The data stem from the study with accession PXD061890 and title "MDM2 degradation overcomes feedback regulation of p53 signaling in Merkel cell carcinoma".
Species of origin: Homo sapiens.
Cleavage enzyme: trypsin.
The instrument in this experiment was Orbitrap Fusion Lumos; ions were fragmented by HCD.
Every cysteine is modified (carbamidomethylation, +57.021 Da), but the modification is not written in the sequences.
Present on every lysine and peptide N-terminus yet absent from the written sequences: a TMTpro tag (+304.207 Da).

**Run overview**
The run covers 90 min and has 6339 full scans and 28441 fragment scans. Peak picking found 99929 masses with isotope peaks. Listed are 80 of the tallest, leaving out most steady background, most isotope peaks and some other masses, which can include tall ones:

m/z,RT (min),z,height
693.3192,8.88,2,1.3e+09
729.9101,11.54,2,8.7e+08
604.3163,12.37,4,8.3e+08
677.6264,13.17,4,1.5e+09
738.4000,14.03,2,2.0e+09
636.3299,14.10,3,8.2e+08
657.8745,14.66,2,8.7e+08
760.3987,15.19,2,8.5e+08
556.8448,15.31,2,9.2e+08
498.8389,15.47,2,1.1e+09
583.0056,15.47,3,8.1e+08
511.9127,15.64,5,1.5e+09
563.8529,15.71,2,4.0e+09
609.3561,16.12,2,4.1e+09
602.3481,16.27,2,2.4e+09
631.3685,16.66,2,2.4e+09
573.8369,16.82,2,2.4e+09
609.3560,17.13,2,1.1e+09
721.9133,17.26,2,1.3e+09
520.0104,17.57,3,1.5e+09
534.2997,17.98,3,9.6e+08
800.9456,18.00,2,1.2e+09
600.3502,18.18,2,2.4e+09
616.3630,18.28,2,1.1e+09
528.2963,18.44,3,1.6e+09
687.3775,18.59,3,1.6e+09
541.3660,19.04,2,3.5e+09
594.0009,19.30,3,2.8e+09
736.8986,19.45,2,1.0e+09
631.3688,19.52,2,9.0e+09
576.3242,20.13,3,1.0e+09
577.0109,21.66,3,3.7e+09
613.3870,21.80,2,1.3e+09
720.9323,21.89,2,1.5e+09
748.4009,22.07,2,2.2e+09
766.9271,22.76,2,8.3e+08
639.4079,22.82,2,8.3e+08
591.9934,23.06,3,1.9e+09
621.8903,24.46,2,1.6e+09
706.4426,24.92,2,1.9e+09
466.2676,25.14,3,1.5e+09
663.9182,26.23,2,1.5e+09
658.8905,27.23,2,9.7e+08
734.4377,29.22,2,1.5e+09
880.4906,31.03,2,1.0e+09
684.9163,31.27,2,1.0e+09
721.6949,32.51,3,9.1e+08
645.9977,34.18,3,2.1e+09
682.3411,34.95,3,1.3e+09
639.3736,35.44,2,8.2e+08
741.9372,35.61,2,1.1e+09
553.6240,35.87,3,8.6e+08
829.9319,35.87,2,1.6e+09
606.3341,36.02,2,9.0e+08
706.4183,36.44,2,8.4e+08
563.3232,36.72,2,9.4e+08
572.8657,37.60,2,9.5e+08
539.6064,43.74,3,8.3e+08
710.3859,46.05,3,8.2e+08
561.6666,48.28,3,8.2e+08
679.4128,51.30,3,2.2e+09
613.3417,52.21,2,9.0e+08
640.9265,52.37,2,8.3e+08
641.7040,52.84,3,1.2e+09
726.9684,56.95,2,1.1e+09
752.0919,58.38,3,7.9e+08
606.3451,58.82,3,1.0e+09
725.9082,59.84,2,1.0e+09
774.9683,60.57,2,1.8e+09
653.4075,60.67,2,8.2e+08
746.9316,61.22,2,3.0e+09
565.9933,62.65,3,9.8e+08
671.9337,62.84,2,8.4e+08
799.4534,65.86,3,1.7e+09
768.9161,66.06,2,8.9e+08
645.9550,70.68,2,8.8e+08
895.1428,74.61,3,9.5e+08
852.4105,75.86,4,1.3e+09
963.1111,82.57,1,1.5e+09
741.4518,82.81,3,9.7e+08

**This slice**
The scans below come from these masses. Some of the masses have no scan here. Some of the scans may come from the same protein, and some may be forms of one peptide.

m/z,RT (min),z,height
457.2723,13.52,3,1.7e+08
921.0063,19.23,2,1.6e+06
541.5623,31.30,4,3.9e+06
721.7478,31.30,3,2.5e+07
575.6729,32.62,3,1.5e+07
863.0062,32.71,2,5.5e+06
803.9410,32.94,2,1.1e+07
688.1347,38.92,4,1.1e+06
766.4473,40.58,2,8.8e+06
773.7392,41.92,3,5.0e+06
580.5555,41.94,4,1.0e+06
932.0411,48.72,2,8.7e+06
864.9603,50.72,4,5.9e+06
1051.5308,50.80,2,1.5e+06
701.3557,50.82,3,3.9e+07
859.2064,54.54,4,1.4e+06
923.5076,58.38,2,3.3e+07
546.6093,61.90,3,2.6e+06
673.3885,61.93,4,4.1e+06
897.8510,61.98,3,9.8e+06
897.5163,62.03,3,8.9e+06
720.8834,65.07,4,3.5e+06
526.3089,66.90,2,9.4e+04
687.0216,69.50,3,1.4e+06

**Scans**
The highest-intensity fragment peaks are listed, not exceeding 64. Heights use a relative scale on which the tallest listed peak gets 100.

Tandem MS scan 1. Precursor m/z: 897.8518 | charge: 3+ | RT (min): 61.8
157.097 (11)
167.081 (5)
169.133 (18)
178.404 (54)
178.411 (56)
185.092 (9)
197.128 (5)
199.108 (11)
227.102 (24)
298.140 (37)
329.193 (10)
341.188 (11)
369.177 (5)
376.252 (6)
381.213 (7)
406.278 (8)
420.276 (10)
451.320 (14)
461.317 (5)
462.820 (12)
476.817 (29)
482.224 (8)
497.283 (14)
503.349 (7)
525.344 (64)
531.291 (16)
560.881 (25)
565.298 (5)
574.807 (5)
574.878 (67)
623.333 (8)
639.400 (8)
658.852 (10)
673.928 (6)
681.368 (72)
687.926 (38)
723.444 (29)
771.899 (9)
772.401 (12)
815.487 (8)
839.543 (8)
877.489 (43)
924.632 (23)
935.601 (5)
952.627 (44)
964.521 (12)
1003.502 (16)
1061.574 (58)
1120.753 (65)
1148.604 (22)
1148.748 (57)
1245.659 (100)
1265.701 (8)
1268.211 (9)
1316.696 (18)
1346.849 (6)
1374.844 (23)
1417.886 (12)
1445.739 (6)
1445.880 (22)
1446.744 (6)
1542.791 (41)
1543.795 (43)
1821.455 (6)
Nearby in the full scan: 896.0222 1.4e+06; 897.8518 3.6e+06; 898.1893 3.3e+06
Likeliest peptide: RPLPALPVPEAPSPSPVPSPAPGR as its M+1 isotope
Estimated confidence: very high, 99%
Source protein: Embryonal Fyn-associated substrate (EFS, O43281)
Fragment assignments: PS-CO internal 157.097, PS-H2O internal 167.081, PV-CO internal 169.133, PS internal 185.092, PV internal 197.128, PE-CO internal 199.108, PE internal 227.102, PEA internal 298.140, y3 329.193, y7++ 341.188, PSPS internal 369.177, PSPV internal 381.213, b5++ 420.276, b1 461.317, b6++ 476.817, PEAPS internal 482.224, y5 497.283, b7++ 525.344, y11++ 531.291, PSPSPV internal 565.298, y12++ 574.807, b8++ 574.878, y13++ 623.333, y14++ 658.852, y7 681.368, b10++ 687.926, b11++ 723.444, y16++ 771.899, y16++ isotope 772.401, b13++ 815.487, b5 839.543, y9 877.489, a6 924.632, b6-NH3 935.601, b6 952.627, y10 964.521, y11 1061.574, a8 1120.753, y12 1148.604, b8 1148.748, y13 1245.659, y14 1316.696, a10 1346.849, b10 1374.844, a11 1417.886, y15 1445.739, b11 1445.880, y15 isotope 1446.744, y16 1542.791, y16 isotope 1543.795

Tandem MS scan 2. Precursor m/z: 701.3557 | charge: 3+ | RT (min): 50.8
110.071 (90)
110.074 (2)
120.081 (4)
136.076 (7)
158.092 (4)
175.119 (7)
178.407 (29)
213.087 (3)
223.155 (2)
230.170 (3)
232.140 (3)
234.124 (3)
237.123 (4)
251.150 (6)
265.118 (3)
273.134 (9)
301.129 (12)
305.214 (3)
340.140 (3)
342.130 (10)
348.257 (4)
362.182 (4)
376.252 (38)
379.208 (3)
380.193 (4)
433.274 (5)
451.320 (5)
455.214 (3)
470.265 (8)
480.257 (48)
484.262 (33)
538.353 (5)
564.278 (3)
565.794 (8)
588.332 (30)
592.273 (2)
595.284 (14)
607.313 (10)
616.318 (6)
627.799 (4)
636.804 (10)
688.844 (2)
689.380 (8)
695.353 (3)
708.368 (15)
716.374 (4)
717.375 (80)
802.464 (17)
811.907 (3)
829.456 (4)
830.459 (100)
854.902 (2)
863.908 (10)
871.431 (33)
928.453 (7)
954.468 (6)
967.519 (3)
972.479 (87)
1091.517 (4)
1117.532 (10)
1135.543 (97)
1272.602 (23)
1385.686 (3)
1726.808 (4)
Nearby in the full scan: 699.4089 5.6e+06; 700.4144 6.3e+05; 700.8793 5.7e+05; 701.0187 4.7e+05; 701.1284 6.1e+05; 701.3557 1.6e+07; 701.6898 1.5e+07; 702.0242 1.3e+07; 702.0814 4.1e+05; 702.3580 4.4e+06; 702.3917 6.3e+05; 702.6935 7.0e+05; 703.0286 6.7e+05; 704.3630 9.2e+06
Likeliest peptide: APDELHYTYLDTFGR
Estimated confidence: very high, 99%
Source protein: Dolichyl-diphosphooligosaccharide--protein glycosyltransferase subunit 1 (RPN1, P04843)
Fragment assignments: H immonium 110.071, F immonium 120.081, Y immonium 136.076, y1-NH3 158.092, y1 175.119, PD internal 213.087, LH-CO internal 223.155, y2 232.140, YT-CO internal 237.123, LH internal 251.150, YT internal 265.118, HY-CO internal 273.134, HY internal 301.129, intact tag 305.214, PDE internal 342.130, a1 348.257, y3-NH3 362.182, b1 376.252, y3 379.208, ELH internal 380.193, PDEL internal 455.214, y4 480.257, b6++ 484.262, b7++ 565.794, b3 588.332, PDELH internal 592.273, y5 595.284, b8-H2O++ 607.313, b8++ 616.318, y10-H2O++ 627.799, y10++ 636.804, b9-H2O++ 688.844, a4 689.380, prec-H2O+++ 695.353, y6 708.368, b4 717.375, a5 802.464, b11++ 811.907, b5 830.459, y14-H2O++ 854.902, y14++ 863.908, y7 871.431, y8-H2O 954.468, b6 967.519, y8 972.479, y9-H2O 1117.532, y9 1135.543, y10 1272.602, y11 1385.686, y14 1726.808

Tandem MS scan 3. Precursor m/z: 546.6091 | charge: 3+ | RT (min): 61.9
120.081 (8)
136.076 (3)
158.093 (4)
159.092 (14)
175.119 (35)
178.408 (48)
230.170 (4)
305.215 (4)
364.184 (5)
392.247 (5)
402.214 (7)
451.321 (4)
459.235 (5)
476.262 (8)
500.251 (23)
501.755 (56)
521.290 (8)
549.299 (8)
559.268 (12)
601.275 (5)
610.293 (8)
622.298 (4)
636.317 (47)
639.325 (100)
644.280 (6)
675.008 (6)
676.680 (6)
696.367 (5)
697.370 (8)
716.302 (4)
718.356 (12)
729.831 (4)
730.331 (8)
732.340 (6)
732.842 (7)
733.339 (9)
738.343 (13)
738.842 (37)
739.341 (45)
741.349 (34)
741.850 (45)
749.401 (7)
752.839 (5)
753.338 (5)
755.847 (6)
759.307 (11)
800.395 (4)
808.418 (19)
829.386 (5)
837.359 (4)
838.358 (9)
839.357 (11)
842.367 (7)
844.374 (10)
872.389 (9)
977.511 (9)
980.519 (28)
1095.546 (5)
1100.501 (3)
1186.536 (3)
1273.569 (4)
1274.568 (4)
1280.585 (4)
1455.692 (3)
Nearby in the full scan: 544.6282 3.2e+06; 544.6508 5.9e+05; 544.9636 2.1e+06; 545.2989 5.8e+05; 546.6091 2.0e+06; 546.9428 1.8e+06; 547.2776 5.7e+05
Likeliest peptide: SEDLLDYGPFR, carrying a sodium ion in place of a proton (+21.982 Da) at an undetermined site
Estimated confidence: high, 90%
Source protein: Dolichyl-diphosphooligosaccharide--protein glycosyltransferase subunit 1 (RPN1, P04843)
Fragment assignments: F immonium 120.081, Y immonium 136.076, y1-NH3 158.093, y1 175.119, intact tag 305.215, LLD(+21.98) internal 364.184, b1 392.247, y3-NH3 402.214, y4-NH3 459.235, y4 476.262, y8++ 501.755, b2 521.290, y9++ 559.268, y5-NH3 622.298, b3 636.317, y5 639.325, b4 749.401, y6-NH3 759.307, y7-NH3 872.389, y9-NH3 1100.501

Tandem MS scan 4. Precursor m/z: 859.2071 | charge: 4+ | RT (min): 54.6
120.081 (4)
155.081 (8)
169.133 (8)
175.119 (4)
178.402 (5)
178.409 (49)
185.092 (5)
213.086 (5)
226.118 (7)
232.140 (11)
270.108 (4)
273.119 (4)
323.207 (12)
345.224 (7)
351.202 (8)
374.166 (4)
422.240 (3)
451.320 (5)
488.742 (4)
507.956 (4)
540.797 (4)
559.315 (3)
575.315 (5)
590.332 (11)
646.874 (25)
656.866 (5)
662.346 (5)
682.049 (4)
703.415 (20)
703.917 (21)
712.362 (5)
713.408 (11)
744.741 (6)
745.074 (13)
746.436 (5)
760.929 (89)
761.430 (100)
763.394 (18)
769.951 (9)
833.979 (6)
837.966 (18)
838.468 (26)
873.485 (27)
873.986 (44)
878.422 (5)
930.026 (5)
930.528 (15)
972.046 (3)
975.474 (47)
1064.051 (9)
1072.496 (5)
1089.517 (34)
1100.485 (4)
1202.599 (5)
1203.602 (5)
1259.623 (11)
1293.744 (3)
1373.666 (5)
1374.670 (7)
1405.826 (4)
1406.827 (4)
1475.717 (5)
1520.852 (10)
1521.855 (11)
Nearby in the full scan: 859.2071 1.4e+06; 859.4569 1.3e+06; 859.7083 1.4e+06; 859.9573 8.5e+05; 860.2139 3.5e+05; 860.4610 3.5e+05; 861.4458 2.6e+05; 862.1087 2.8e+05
Likeliest peptide: HRPGAQEVLIDPGALTTNGINPDTSTEIGR
Estimated confidence: very high, 99%
Source protein: Trafficking protein particle complex subunit 9 (TRAPPC9, Q96Q05)
Fragment assignments: PG internal 155.081, y1 175.119, DP-CO internal 185.092, DP internal 213.086, PGA internal 226.118, y2 232.140, DPG internal 270.108, TNG internal 273.119, y3 345.224, TTNG internal 374.166, b7++ 540.797, y5 575.315, b8++ 590.332, b9++ 646.874, y6 662.346, b10++ 703.415, b10++ isotope 703.917, b19+++ 744.741, b19+++ isotope 745.074, b11++ 760.929, b11++ isotope 761.430, y7 763.394, b13++ 837.966, b13++ isotope 838.468, b14++ 873.485, b14++ isotope 873.986, y8 878.422, b15++ 930.026, b16-NH3++ 972.046, y9 975.474, y10-NH3 1072.496, y10 1089.517, y11 1202.599, y11 isotope 1203.602, y12 1259.623, y13 1373.666, y13 isotope 1374.670, b10 1405.826, b10 isotope 1406.827, b11 1520.852, b11 isotope 1521.855

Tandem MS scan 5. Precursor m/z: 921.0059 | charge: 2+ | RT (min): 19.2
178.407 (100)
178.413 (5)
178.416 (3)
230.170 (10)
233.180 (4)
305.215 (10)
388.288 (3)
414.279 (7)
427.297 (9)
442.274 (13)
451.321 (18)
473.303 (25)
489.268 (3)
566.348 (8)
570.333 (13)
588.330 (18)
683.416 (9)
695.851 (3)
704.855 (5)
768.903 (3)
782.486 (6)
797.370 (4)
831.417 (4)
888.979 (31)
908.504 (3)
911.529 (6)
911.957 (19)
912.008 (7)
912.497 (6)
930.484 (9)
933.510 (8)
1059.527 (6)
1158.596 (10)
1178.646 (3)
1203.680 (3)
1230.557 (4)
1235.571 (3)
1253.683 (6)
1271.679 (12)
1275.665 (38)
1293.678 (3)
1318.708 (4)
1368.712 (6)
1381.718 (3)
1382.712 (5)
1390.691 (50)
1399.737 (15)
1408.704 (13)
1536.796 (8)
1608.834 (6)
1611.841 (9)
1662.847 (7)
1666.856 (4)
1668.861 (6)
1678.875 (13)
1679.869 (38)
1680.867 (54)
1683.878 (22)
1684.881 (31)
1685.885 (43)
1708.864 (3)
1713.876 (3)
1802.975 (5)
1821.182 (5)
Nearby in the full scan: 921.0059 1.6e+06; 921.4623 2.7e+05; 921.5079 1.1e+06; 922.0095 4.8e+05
Likeliest peptide: HQIRQM(+15.99)EM(+15.99)K
Estimated confidence: low, 40%
Source protein: G2/mitotic-specific cyclin-B1 (CCNB1, P14635), if the peptide is right
Fragment assignments: intact tag 305.215, a1 414.279, b1 442.274, y1 451.321, b2 570.333, b3 683.416, b8++ 695.851, prec-H2O++ 912.008, prec-NH3++ 912.497, y6 1158.596, y7 1271.679, y8-H2O 1381.718, y8-NH3 1382.712, b8 1390.691, y8 1399.737

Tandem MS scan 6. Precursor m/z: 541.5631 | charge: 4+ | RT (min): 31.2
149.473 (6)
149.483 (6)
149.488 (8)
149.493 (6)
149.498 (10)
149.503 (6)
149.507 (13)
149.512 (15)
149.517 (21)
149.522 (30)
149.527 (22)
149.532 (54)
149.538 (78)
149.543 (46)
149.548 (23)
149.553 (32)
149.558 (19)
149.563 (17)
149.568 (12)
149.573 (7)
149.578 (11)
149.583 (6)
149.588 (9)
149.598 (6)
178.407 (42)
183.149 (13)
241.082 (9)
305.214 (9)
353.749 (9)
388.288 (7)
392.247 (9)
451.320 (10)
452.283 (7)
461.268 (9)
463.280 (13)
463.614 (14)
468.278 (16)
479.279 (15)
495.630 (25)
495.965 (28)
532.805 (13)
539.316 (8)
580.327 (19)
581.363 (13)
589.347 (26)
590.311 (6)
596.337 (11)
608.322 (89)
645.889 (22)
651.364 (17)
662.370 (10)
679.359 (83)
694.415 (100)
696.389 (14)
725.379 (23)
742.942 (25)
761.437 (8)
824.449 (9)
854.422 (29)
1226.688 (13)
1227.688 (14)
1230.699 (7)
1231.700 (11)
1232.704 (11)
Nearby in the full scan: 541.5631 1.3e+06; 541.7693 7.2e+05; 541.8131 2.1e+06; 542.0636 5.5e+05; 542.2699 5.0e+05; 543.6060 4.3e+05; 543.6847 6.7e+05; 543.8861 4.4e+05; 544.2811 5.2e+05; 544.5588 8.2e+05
Likeliest peptide: SSEAPPLINEDVKR
Estimated confidence: very high, 99%
Source protein: Dolichyl-diphosphooligosaccharide--protein glycosyltransferase subunit 1 (RPN1, P04843)
Fragment assignments: intact tag 305.214, y3++ 353.749, b1 392.247, b2-H2O 461.268, y9+++ 463.280, y9+++ isotope 463.614, b2 479.279, y10+++ 495.630, y10+++ isotope 495.965, y6++ 532.805, a3 580.327, y7++ 589.347, b3-H2O 590.311, b3 608.322, y8++ 645.889, a4 651.364, b4 679.359, y9++ 694.415, y10++ 742.942

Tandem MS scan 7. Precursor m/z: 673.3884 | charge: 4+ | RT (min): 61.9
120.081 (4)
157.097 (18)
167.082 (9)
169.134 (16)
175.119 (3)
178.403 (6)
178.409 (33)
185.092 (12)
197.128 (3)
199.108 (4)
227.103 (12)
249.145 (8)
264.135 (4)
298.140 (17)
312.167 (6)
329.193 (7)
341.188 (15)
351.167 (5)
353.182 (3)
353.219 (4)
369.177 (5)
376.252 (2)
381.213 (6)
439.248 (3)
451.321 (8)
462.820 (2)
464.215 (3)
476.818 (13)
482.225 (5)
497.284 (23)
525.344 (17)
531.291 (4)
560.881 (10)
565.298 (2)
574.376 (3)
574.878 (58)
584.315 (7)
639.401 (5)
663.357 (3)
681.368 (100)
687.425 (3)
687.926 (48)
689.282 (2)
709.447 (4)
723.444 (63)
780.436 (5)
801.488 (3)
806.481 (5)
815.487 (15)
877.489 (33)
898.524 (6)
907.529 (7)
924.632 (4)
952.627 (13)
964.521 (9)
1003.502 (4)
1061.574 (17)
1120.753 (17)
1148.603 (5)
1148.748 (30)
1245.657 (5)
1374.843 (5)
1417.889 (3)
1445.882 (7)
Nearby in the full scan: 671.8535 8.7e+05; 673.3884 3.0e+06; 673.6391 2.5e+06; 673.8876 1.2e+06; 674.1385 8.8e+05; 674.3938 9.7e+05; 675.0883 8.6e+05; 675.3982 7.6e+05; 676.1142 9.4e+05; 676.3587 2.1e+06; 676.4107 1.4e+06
Likeliest peptide: RPLPALPVPEAPSPSPVPSPAPGR
Estimated confidence: very high, 99%
Source protein: Embryonal Fyn-associated substrate (EFS, O43281)
Fragment assignments: PS-CO internal 157.097, PS-H2O internal 167.082, PV-CO internal 169.134, y1 175.119, PS internal 185.092, PV internal 197.128, PE-CO internal 199.108, PE internal 227.103, y5++ 249.145, PEA internal 298.140, y3-NH3 312.167, y3 329.193, y7++ 341.188, APSP internal 353.182, PSPS internal 369.177, PSPV internal 381.213, y9++ 439.248, b6++ 476.818, PEAPS internal 482.225, y5 497.284, b7++ 525.344, y11++ 531.291, PSPSPV internal 565.298, b8++ 574.878, y6 584.315, y7-H2O 663.357, y7 681.368, b10++ 687.926, b11++ 723.444, y8 780.436, b13-H2O++ 806.481, b13++ 815.487, y9 877.489, b15-H2O++ 898.524, b15++ 907.529, a6 924.632, b6 952.627, y10 964.521, y11 1061.574, a8 1120.753, y12 1148.603, b8 1148.748, y13 1245.657, b10 1374.843, a11 1417.889, b11 1445.882

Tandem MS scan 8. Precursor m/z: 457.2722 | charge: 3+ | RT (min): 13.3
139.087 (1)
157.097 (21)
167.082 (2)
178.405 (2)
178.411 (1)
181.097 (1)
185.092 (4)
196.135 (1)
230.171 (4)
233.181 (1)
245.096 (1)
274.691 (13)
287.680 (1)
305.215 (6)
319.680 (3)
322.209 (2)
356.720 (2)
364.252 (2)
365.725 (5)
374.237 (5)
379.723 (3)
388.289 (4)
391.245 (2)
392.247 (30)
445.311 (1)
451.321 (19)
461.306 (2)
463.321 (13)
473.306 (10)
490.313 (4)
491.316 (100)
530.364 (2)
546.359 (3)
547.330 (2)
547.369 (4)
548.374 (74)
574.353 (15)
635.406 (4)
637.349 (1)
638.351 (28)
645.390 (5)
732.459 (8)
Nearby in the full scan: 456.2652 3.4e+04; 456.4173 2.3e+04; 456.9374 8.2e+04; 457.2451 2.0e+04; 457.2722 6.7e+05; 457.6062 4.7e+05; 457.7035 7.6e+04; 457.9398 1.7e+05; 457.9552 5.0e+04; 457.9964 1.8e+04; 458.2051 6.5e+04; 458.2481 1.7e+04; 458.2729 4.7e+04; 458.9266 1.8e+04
Likeliest peptide: not identified

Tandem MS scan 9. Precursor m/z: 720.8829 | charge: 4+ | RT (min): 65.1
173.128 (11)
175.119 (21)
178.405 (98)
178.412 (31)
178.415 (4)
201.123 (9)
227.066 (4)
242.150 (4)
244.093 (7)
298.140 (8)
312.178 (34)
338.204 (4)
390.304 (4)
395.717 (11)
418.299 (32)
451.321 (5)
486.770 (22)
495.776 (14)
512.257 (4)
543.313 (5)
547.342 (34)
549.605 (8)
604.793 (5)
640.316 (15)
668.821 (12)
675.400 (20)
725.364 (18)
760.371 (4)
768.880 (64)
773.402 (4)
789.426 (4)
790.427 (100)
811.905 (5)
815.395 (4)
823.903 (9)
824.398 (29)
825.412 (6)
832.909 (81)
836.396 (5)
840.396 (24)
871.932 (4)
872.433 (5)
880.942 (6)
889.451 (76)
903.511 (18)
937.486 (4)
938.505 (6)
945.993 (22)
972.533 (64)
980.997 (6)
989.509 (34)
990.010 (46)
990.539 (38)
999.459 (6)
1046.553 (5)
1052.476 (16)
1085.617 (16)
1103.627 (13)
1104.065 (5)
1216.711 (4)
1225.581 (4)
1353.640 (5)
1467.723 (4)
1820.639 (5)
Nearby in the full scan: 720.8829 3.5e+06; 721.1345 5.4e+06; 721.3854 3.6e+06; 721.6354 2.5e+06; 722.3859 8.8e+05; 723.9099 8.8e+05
Likeliest peptide: LEQDLSIIQSIQRPDAEGAAEHR
Estimated confidence: very high, 99%
Source protein: Protein CASP (CUX1, Q13948)
Fragment assignments: LS-CO internal 173.128, y1 175.119, LS internal 201.123, IQ internal 242.150, QD internal 244.093, y2 312.178, a1 390.304, b1 418.299, y4 512.257, b2 547.342, y11++ 604.793, y6 640.316, y12++ 668.821, b3 675.400, y13++ 725.364, y14-NH3++ 760.371, y14++ 768.880, b4-NH3 773.402, b4 790.427, y15-H2O++ 823.903, y15-NH3++ 824.398, y15++ 832.909, y8 840.396, y16-NH3++ 880.942, y16++ 889.451, b5 903.511, y17-NH3++ 937.486, y17++ 945.993, b6-H2O 972.533, y18-NH3++ 980.997, y18++ 989.509, y18++ isotope 990.010, b6 990.539, y10 1052.476, b7-H2O 1085.617, b7 1103.627, b8 1216.711

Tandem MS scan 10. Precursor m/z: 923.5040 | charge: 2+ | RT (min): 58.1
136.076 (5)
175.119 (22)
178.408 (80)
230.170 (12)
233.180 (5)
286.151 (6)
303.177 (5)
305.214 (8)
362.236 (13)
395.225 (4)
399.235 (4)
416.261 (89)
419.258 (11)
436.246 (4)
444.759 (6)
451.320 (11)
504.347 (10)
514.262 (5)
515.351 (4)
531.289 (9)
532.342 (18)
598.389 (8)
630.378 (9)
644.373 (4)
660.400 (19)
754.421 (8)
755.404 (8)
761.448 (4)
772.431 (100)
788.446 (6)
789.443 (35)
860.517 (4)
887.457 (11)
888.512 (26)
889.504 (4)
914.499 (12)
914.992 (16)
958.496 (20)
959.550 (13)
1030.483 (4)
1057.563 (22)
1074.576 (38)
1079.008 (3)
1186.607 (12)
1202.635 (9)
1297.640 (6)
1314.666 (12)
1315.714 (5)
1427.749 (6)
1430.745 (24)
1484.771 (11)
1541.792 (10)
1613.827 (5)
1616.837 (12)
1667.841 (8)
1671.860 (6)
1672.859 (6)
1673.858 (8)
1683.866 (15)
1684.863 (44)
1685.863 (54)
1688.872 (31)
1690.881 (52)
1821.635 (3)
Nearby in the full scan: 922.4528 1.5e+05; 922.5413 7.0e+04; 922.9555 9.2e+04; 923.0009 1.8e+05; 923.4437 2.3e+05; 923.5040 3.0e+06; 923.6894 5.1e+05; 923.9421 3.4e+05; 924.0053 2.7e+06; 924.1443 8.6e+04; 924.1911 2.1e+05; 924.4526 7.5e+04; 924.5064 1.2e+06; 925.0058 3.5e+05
Likeliest peptide: GGLQEVADQLDLQR
Estimated confidence: very high, 99%
Source protein: CCR4-NOT transcription complex subunit 8 (CNOT8, Q9UFF9)
Fragment assignments: y1 175.119, y2-NH3 286.151, y2 303.177, intact tag 305.214, b1 362.236, y3-NH3 399.235, y3 416.261, b2 419.258, a3 504.347, y4-NH3 514.262, y4 531.289, b3 532.342, y5 644.373, b4 660.400, y6-H2O 754.421, y6-NH3 755.404, a5 761.448, y6 772.431, b5 789.443, a6 860.517, y7 887.457, b6 888.512, prec-H2O++ 914.499, prec-NH3++ 914.992, y8 958.496, b7 959.550, y9 1057.563, b8 1074.576, y10 1186.607, b9 1202.635, y11-NH3 1297.640, y11 1314.666, b10 1315.714, y12 1427.749, b11 1430.745, y13 1484.771

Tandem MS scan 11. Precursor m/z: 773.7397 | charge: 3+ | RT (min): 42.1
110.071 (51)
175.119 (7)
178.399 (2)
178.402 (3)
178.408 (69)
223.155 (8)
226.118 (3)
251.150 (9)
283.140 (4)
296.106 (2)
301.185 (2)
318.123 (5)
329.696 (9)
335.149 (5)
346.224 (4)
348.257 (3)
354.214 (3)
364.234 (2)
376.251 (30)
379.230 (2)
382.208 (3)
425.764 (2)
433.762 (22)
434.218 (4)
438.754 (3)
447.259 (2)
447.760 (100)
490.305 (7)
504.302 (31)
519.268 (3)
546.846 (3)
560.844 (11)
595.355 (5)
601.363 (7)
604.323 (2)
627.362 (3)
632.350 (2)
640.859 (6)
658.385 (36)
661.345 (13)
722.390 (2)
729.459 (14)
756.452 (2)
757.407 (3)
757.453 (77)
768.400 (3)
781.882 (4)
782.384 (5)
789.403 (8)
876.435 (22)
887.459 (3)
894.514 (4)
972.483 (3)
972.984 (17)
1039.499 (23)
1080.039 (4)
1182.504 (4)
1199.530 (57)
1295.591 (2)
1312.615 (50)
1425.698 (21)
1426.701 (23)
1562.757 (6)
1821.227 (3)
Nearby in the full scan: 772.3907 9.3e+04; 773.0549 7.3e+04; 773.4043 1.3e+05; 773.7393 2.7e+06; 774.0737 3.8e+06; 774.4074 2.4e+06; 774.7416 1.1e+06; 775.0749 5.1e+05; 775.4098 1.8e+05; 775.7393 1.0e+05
Likeliest peptide: APQGVHLICYSQGGLVCR
Estimated confidence: very high, 99%
Source protein: Lysosomal thioesterase PPT2 (PPT2, Q9UMR5)
Fragment assignments: H immonium 110.071, y1 175.119, HL-CO internal 223.155, PQ internal 226.118, HL internal 251.150, PQG internal 283.140, y2-NH3 318.123, y2 335.149, a1 348.257, HLI internal 364.234, b1 376.251, PQGV internal 382.208, y3 434.218, b6-H2O++ 438.754, b6++ 447.760, b7++ 504.302, PQGVH internal 519.268, b8++ 560.844, b3 601.363, y5 604.323, b9-NH3++ 632.350, b9++ 640.859, b4 658.385, y6 661.345, b10++ 722.390, a5 729.459, b5 757.453, y13++ 781.882, y13++ isotope 782.384, y7 789.403, y8 876.435, b6 894.514, y17++ 972.483, y9 1039.499, y10-NH3 1182.504, y10 1199.530, y11-NH3 1295.591, y11 1312.615, y12 1425.698, y12 isotope 1426.701, y13 1562.757

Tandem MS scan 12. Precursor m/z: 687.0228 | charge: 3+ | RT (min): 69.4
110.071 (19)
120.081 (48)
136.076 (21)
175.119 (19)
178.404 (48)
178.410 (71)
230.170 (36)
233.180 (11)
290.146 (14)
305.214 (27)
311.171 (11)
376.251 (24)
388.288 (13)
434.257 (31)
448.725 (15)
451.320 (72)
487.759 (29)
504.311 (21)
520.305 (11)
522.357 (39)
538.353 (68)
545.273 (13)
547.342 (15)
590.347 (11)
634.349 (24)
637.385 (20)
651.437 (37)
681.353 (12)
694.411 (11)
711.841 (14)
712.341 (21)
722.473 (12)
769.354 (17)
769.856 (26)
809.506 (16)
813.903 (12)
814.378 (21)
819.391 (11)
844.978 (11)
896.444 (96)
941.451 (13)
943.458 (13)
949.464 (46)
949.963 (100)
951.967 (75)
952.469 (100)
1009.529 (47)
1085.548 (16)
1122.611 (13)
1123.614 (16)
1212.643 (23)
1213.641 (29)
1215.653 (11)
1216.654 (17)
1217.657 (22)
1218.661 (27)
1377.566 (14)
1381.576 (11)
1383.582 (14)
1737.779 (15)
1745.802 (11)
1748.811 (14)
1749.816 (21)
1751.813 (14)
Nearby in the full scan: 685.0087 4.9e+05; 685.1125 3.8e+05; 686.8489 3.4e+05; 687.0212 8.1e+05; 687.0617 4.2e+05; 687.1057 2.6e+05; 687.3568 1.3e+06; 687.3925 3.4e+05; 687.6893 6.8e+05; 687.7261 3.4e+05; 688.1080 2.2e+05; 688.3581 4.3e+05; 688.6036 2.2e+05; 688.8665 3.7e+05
Likeliest peptide: ELFFEDSIDDAK with a sodium ion in place of a proton (+21.982 Da) (unlocalised)
Estimated confidence: high, 90%
Source protein: CCR4-NOT transcription complex subunit 8 (CNOT8, Q9UFF9)
Fragment assignments: F immonium 120.081, intact tag 305.214, b1 434.257, y1 451.320, y6++ 487.759, y2 522.357, y7++ 545.273, b2 547.342, y3 637.385, prec-NH3+++ 681.353, b3 694.411, b6 1085.548

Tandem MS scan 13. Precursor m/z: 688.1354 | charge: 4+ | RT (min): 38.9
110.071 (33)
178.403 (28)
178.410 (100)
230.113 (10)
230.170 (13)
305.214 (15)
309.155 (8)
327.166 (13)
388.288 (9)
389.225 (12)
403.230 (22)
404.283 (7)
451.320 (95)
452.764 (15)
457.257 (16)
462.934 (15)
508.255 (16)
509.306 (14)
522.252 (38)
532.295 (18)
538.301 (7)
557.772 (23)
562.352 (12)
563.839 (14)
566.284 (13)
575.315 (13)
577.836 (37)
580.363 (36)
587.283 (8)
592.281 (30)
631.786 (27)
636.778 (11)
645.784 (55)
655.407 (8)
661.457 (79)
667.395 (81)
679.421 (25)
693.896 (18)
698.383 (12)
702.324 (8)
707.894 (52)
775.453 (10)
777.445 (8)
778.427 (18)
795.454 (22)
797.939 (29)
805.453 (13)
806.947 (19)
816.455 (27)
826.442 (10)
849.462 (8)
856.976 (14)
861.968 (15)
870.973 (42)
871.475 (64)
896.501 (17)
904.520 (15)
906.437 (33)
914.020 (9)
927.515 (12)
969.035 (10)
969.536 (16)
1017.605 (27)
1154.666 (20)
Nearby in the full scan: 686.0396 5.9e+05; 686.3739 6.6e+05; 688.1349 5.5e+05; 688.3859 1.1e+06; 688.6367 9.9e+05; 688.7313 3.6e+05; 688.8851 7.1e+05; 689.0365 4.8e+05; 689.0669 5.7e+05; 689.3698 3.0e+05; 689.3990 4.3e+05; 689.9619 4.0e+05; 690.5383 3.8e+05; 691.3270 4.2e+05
Likeliest peptide: VYTHVLHPYPTQITQSEK
Estimated confidence: very high, 99%
Source protein: Dolichyl-diphosphooligosaccharide--protein glycosyltransferase subunit 1 (RPN1, P04843)
Fragment assignments: H immonium 110.071, TQ internal 230.113, intact tag 305.214, PTQ-H2O internal 309.155, PTQ internal 327.166, y4-H2O++ 389.225, b4++ 403.230, b1 404.283, y1 451.320, b5++ 452.764, b6++ 509.306, b11+++ 538.301, y2-H2O 562.352, b7++ 577.836, y2 580.363, PYPTQ internal 587.283, y3 667.395, b9++ 707.894, y4-H2O 777.445, y4-NH3 778.427, y4 795.454, b11-H2O++ 797.939, b4 805.453, b11++ 806.947, b12-H2O++ 861.968, b12++ 870.973, b12++ isotope 871.475, y5 896.501, b5 904.520, b13++ 927.515, b14-H2O++ 969.035, b14-H2O++ isotope 969.536, b6 1017.605, b7 1154.666

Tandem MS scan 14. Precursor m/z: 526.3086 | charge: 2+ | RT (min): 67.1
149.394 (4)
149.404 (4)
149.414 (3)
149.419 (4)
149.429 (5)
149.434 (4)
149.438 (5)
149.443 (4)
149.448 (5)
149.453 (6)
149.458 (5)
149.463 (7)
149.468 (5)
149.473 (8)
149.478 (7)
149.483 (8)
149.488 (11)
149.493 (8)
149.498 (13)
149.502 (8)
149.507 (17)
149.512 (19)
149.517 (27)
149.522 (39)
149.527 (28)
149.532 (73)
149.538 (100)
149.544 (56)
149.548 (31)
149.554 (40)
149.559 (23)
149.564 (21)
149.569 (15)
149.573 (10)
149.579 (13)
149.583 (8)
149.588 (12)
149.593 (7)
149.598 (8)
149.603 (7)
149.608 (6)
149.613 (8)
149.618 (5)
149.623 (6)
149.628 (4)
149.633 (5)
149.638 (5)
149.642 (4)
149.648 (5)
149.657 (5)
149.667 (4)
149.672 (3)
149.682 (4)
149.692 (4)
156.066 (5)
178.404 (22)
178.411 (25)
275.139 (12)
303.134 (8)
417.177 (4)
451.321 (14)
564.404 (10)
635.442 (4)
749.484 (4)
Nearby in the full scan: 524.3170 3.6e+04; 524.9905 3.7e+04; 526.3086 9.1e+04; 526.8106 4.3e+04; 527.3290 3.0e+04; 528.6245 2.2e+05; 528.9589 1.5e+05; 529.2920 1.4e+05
Likeliest peptide: no peptide assigned

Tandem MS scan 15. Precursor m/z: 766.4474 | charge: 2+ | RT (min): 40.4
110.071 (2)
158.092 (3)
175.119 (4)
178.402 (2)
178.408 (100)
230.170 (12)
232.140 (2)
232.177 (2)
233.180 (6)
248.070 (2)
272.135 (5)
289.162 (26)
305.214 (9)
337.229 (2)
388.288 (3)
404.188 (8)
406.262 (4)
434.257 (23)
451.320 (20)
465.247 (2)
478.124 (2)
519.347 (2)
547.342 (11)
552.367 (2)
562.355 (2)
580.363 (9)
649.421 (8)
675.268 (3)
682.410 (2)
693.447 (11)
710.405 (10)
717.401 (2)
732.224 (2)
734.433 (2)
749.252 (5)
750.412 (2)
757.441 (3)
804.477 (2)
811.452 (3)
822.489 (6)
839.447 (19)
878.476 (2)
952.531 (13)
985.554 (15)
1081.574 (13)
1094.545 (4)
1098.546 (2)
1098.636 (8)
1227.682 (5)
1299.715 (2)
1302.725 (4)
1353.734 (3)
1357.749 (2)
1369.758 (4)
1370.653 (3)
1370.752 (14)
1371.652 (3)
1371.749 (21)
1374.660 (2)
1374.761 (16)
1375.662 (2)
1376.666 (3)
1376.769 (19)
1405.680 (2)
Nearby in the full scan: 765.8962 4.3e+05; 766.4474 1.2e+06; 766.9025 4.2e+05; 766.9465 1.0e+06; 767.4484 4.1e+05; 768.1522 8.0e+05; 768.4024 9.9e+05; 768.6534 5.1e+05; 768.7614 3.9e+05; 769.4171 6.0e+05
Likeliest peptide: EIYELEK
Estimated confidence: very high, 99%
Source protein: Mitochondrial assembly of ribosomal large subunit protein 1 (MALSU1, Q96EH3)
Fragment assignments: intact tag 305.214, a1 406.262, b1 434.257, y1 451.320, a2 519.347, b2 547.342, y2-H2O 562.355, y2 580.363, a3 682.410, y3 693.447, b3 710.405, prec-H2O++ 757.441, y4-H2O 804.477, a4 811.452, y4 822.489, b4 839.447, b5 952.531, y5 985.554, b6 1081.574, y6 1098.636

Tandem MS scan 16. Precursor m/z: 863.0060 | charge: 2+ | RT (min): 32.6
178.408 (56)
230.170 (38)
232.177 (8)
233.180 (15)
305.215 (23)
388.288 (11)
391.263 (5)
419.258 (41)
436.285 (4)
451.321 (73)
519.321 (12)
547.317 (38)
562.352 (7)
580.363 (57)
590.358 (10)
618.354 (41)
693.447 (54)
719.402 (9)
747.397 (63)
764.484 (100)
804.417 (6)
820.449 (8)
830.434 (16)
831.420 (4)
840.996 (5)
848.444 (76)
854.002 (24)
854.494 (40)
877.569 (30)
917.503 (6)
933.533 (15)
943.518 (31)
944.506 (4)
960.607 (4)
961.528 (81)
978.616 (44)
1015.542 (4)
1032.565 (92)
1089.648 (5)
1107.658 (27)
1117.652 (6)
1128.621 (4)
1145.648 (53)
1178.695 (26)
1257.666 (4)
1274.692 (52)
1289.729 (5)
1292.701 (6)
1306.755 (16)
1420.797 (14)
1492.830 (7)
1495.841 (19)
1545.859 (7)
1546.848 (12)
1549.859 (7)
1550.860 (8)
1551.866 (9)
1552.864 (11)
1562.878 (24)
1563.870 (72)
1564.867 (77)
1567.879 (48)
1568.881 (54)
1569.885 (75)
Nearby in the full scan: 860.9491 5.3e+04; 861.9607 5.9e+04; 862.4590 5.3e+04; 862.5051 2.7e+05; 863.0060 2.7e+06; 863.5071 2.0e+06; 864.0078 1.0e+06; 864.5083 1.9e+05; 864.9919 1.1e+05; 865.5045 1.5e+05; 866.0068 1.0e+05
Likeliest peptide: NQAETIALEK
Estimated confidence: very high, 99%
Source protein: Protein CASP (CUX1, Q13948)
Fragment assignments: intact tag 305.215, a1 391.263, b1 419.258, y1 451.321, a2 519.321, b2 547.317, y2-H2O 562.352, y2 580.363, a3 590.358, b3 618.354, y3 693.447, a4 719.402, b4 747.397, y4 764.484, a5 820.449, b5-H2O 830.434, b5-NH3 831.420, b5 848.444, prec-H2O++ 854.002, prec-NH3++ 854.494, y5 877.569, a6 933.533, b6-H2O 943.518, b6-NH3 944.506, y6-H2O 960.607, b6 961.528, y6 978.616, b7-NH3 1015.542, b7 1032.565, y7-H2O 1089.648, y7 1107.658, a8 1117.652, b8-NH3 1128.621, b8 1145.648, y8 1178.695, b9-NH3 1257.666, b9 1274.692, y9-NH3 1289.729, y9 1306.755

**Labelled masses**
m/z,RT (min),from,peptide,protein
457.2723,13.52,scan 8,no label,-
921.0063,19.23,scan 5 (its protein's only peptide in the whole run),HQIRQM(+15.99)EM(+15.99)K (only a guess),"CCNB1, if the peptide is right (rests on one peptide)"
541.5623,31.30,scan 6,SSEAPPLINEDVKR,RPN1
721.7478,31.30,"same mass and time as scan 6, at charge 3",SSEAPPLINEDVKR,RPN1
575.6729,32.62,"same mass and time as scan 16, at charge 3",NQAETIALEK,CUX1
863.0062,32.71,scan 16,NQAETIALEK,CUX1
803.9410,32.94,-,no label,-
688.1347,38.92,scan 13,VYTHVLHPYPTQITQSEK,RPN1
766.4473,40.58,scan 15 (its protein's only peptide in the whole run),EIYELEK,MALSU1 (rests on one peptide)
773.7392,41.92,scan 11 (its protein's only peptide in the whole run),APQGVHLICYSQGGLVCR,PPT2 (rests on one peptide)
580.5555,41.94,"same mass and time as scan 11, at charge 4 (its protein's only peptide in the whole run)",APQGVHLICYSQGGLVCR,PPT2 (rests on one peptide)
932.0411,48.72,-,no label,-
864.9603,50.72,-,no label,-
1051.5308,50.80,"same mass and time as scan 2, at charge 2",APDELHYTYLDTFGR,RPN1
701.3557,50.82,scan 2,APDELHYTYLDTFGR,RPN1
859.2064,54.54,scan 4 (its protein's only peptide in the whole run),HRPGAQEVLIDPGALTTNGINPDTSTEIGR,TRAPPC9 (rests on one peptide)
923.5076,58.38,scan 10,GGLQEVADQLDLQR,CNOT8
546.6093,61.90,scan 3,SEDLLDYGPFR + a sodium ion in place of a proton (+21.982 Da) (site open),RPN1
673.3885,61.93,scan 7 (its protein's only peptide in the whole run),RPLPALPVPEAPSPSPVPSPAPGR,EFS (rests on one peptide)
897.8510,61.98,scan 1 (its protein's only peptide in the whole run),RPLPALPVPEAPSPSPVPSPAPGR as its M+1 isotope,EFS (rests on one peptide)
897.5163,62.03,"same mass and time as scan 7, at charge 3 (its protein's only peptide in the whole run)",RPLPALPVPEAPSPSPVPSPAPGR,EFS (rests on one peptide)
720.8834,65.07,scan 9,LEQDLSIIQSIQRPDAEGAAEHR,CUX1
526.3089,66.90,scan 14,no label,-
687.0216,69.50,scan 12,ELFFEDSIDDAK with a sodium ion in place of a proton (+21.982 Da); the site is not settled,CNOT8

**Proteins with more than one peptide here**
- Scans 2, 3, 6 and 13: 4 peptides of Dolichyl-diphosphooligosaccharide--protein glycosyltransferase subunit 1 (RPN1, P04843). These scans cover residues 25-38, 134-151, 194-204 and 392-406 of its 607 residues.
- Scans 9 and 16: 2 peptides of Protein CASP (CUX1, Q13948). These scans cover residues 166-175 and 445-467 of its 678 residues.
- Scans 10 and 12: 2 peptides of CCR4-NOT transcription complex subunit 8 (CNOT8, Q9UFF9). These scans cover residues 207-220 and 243-254 of its 292 residues.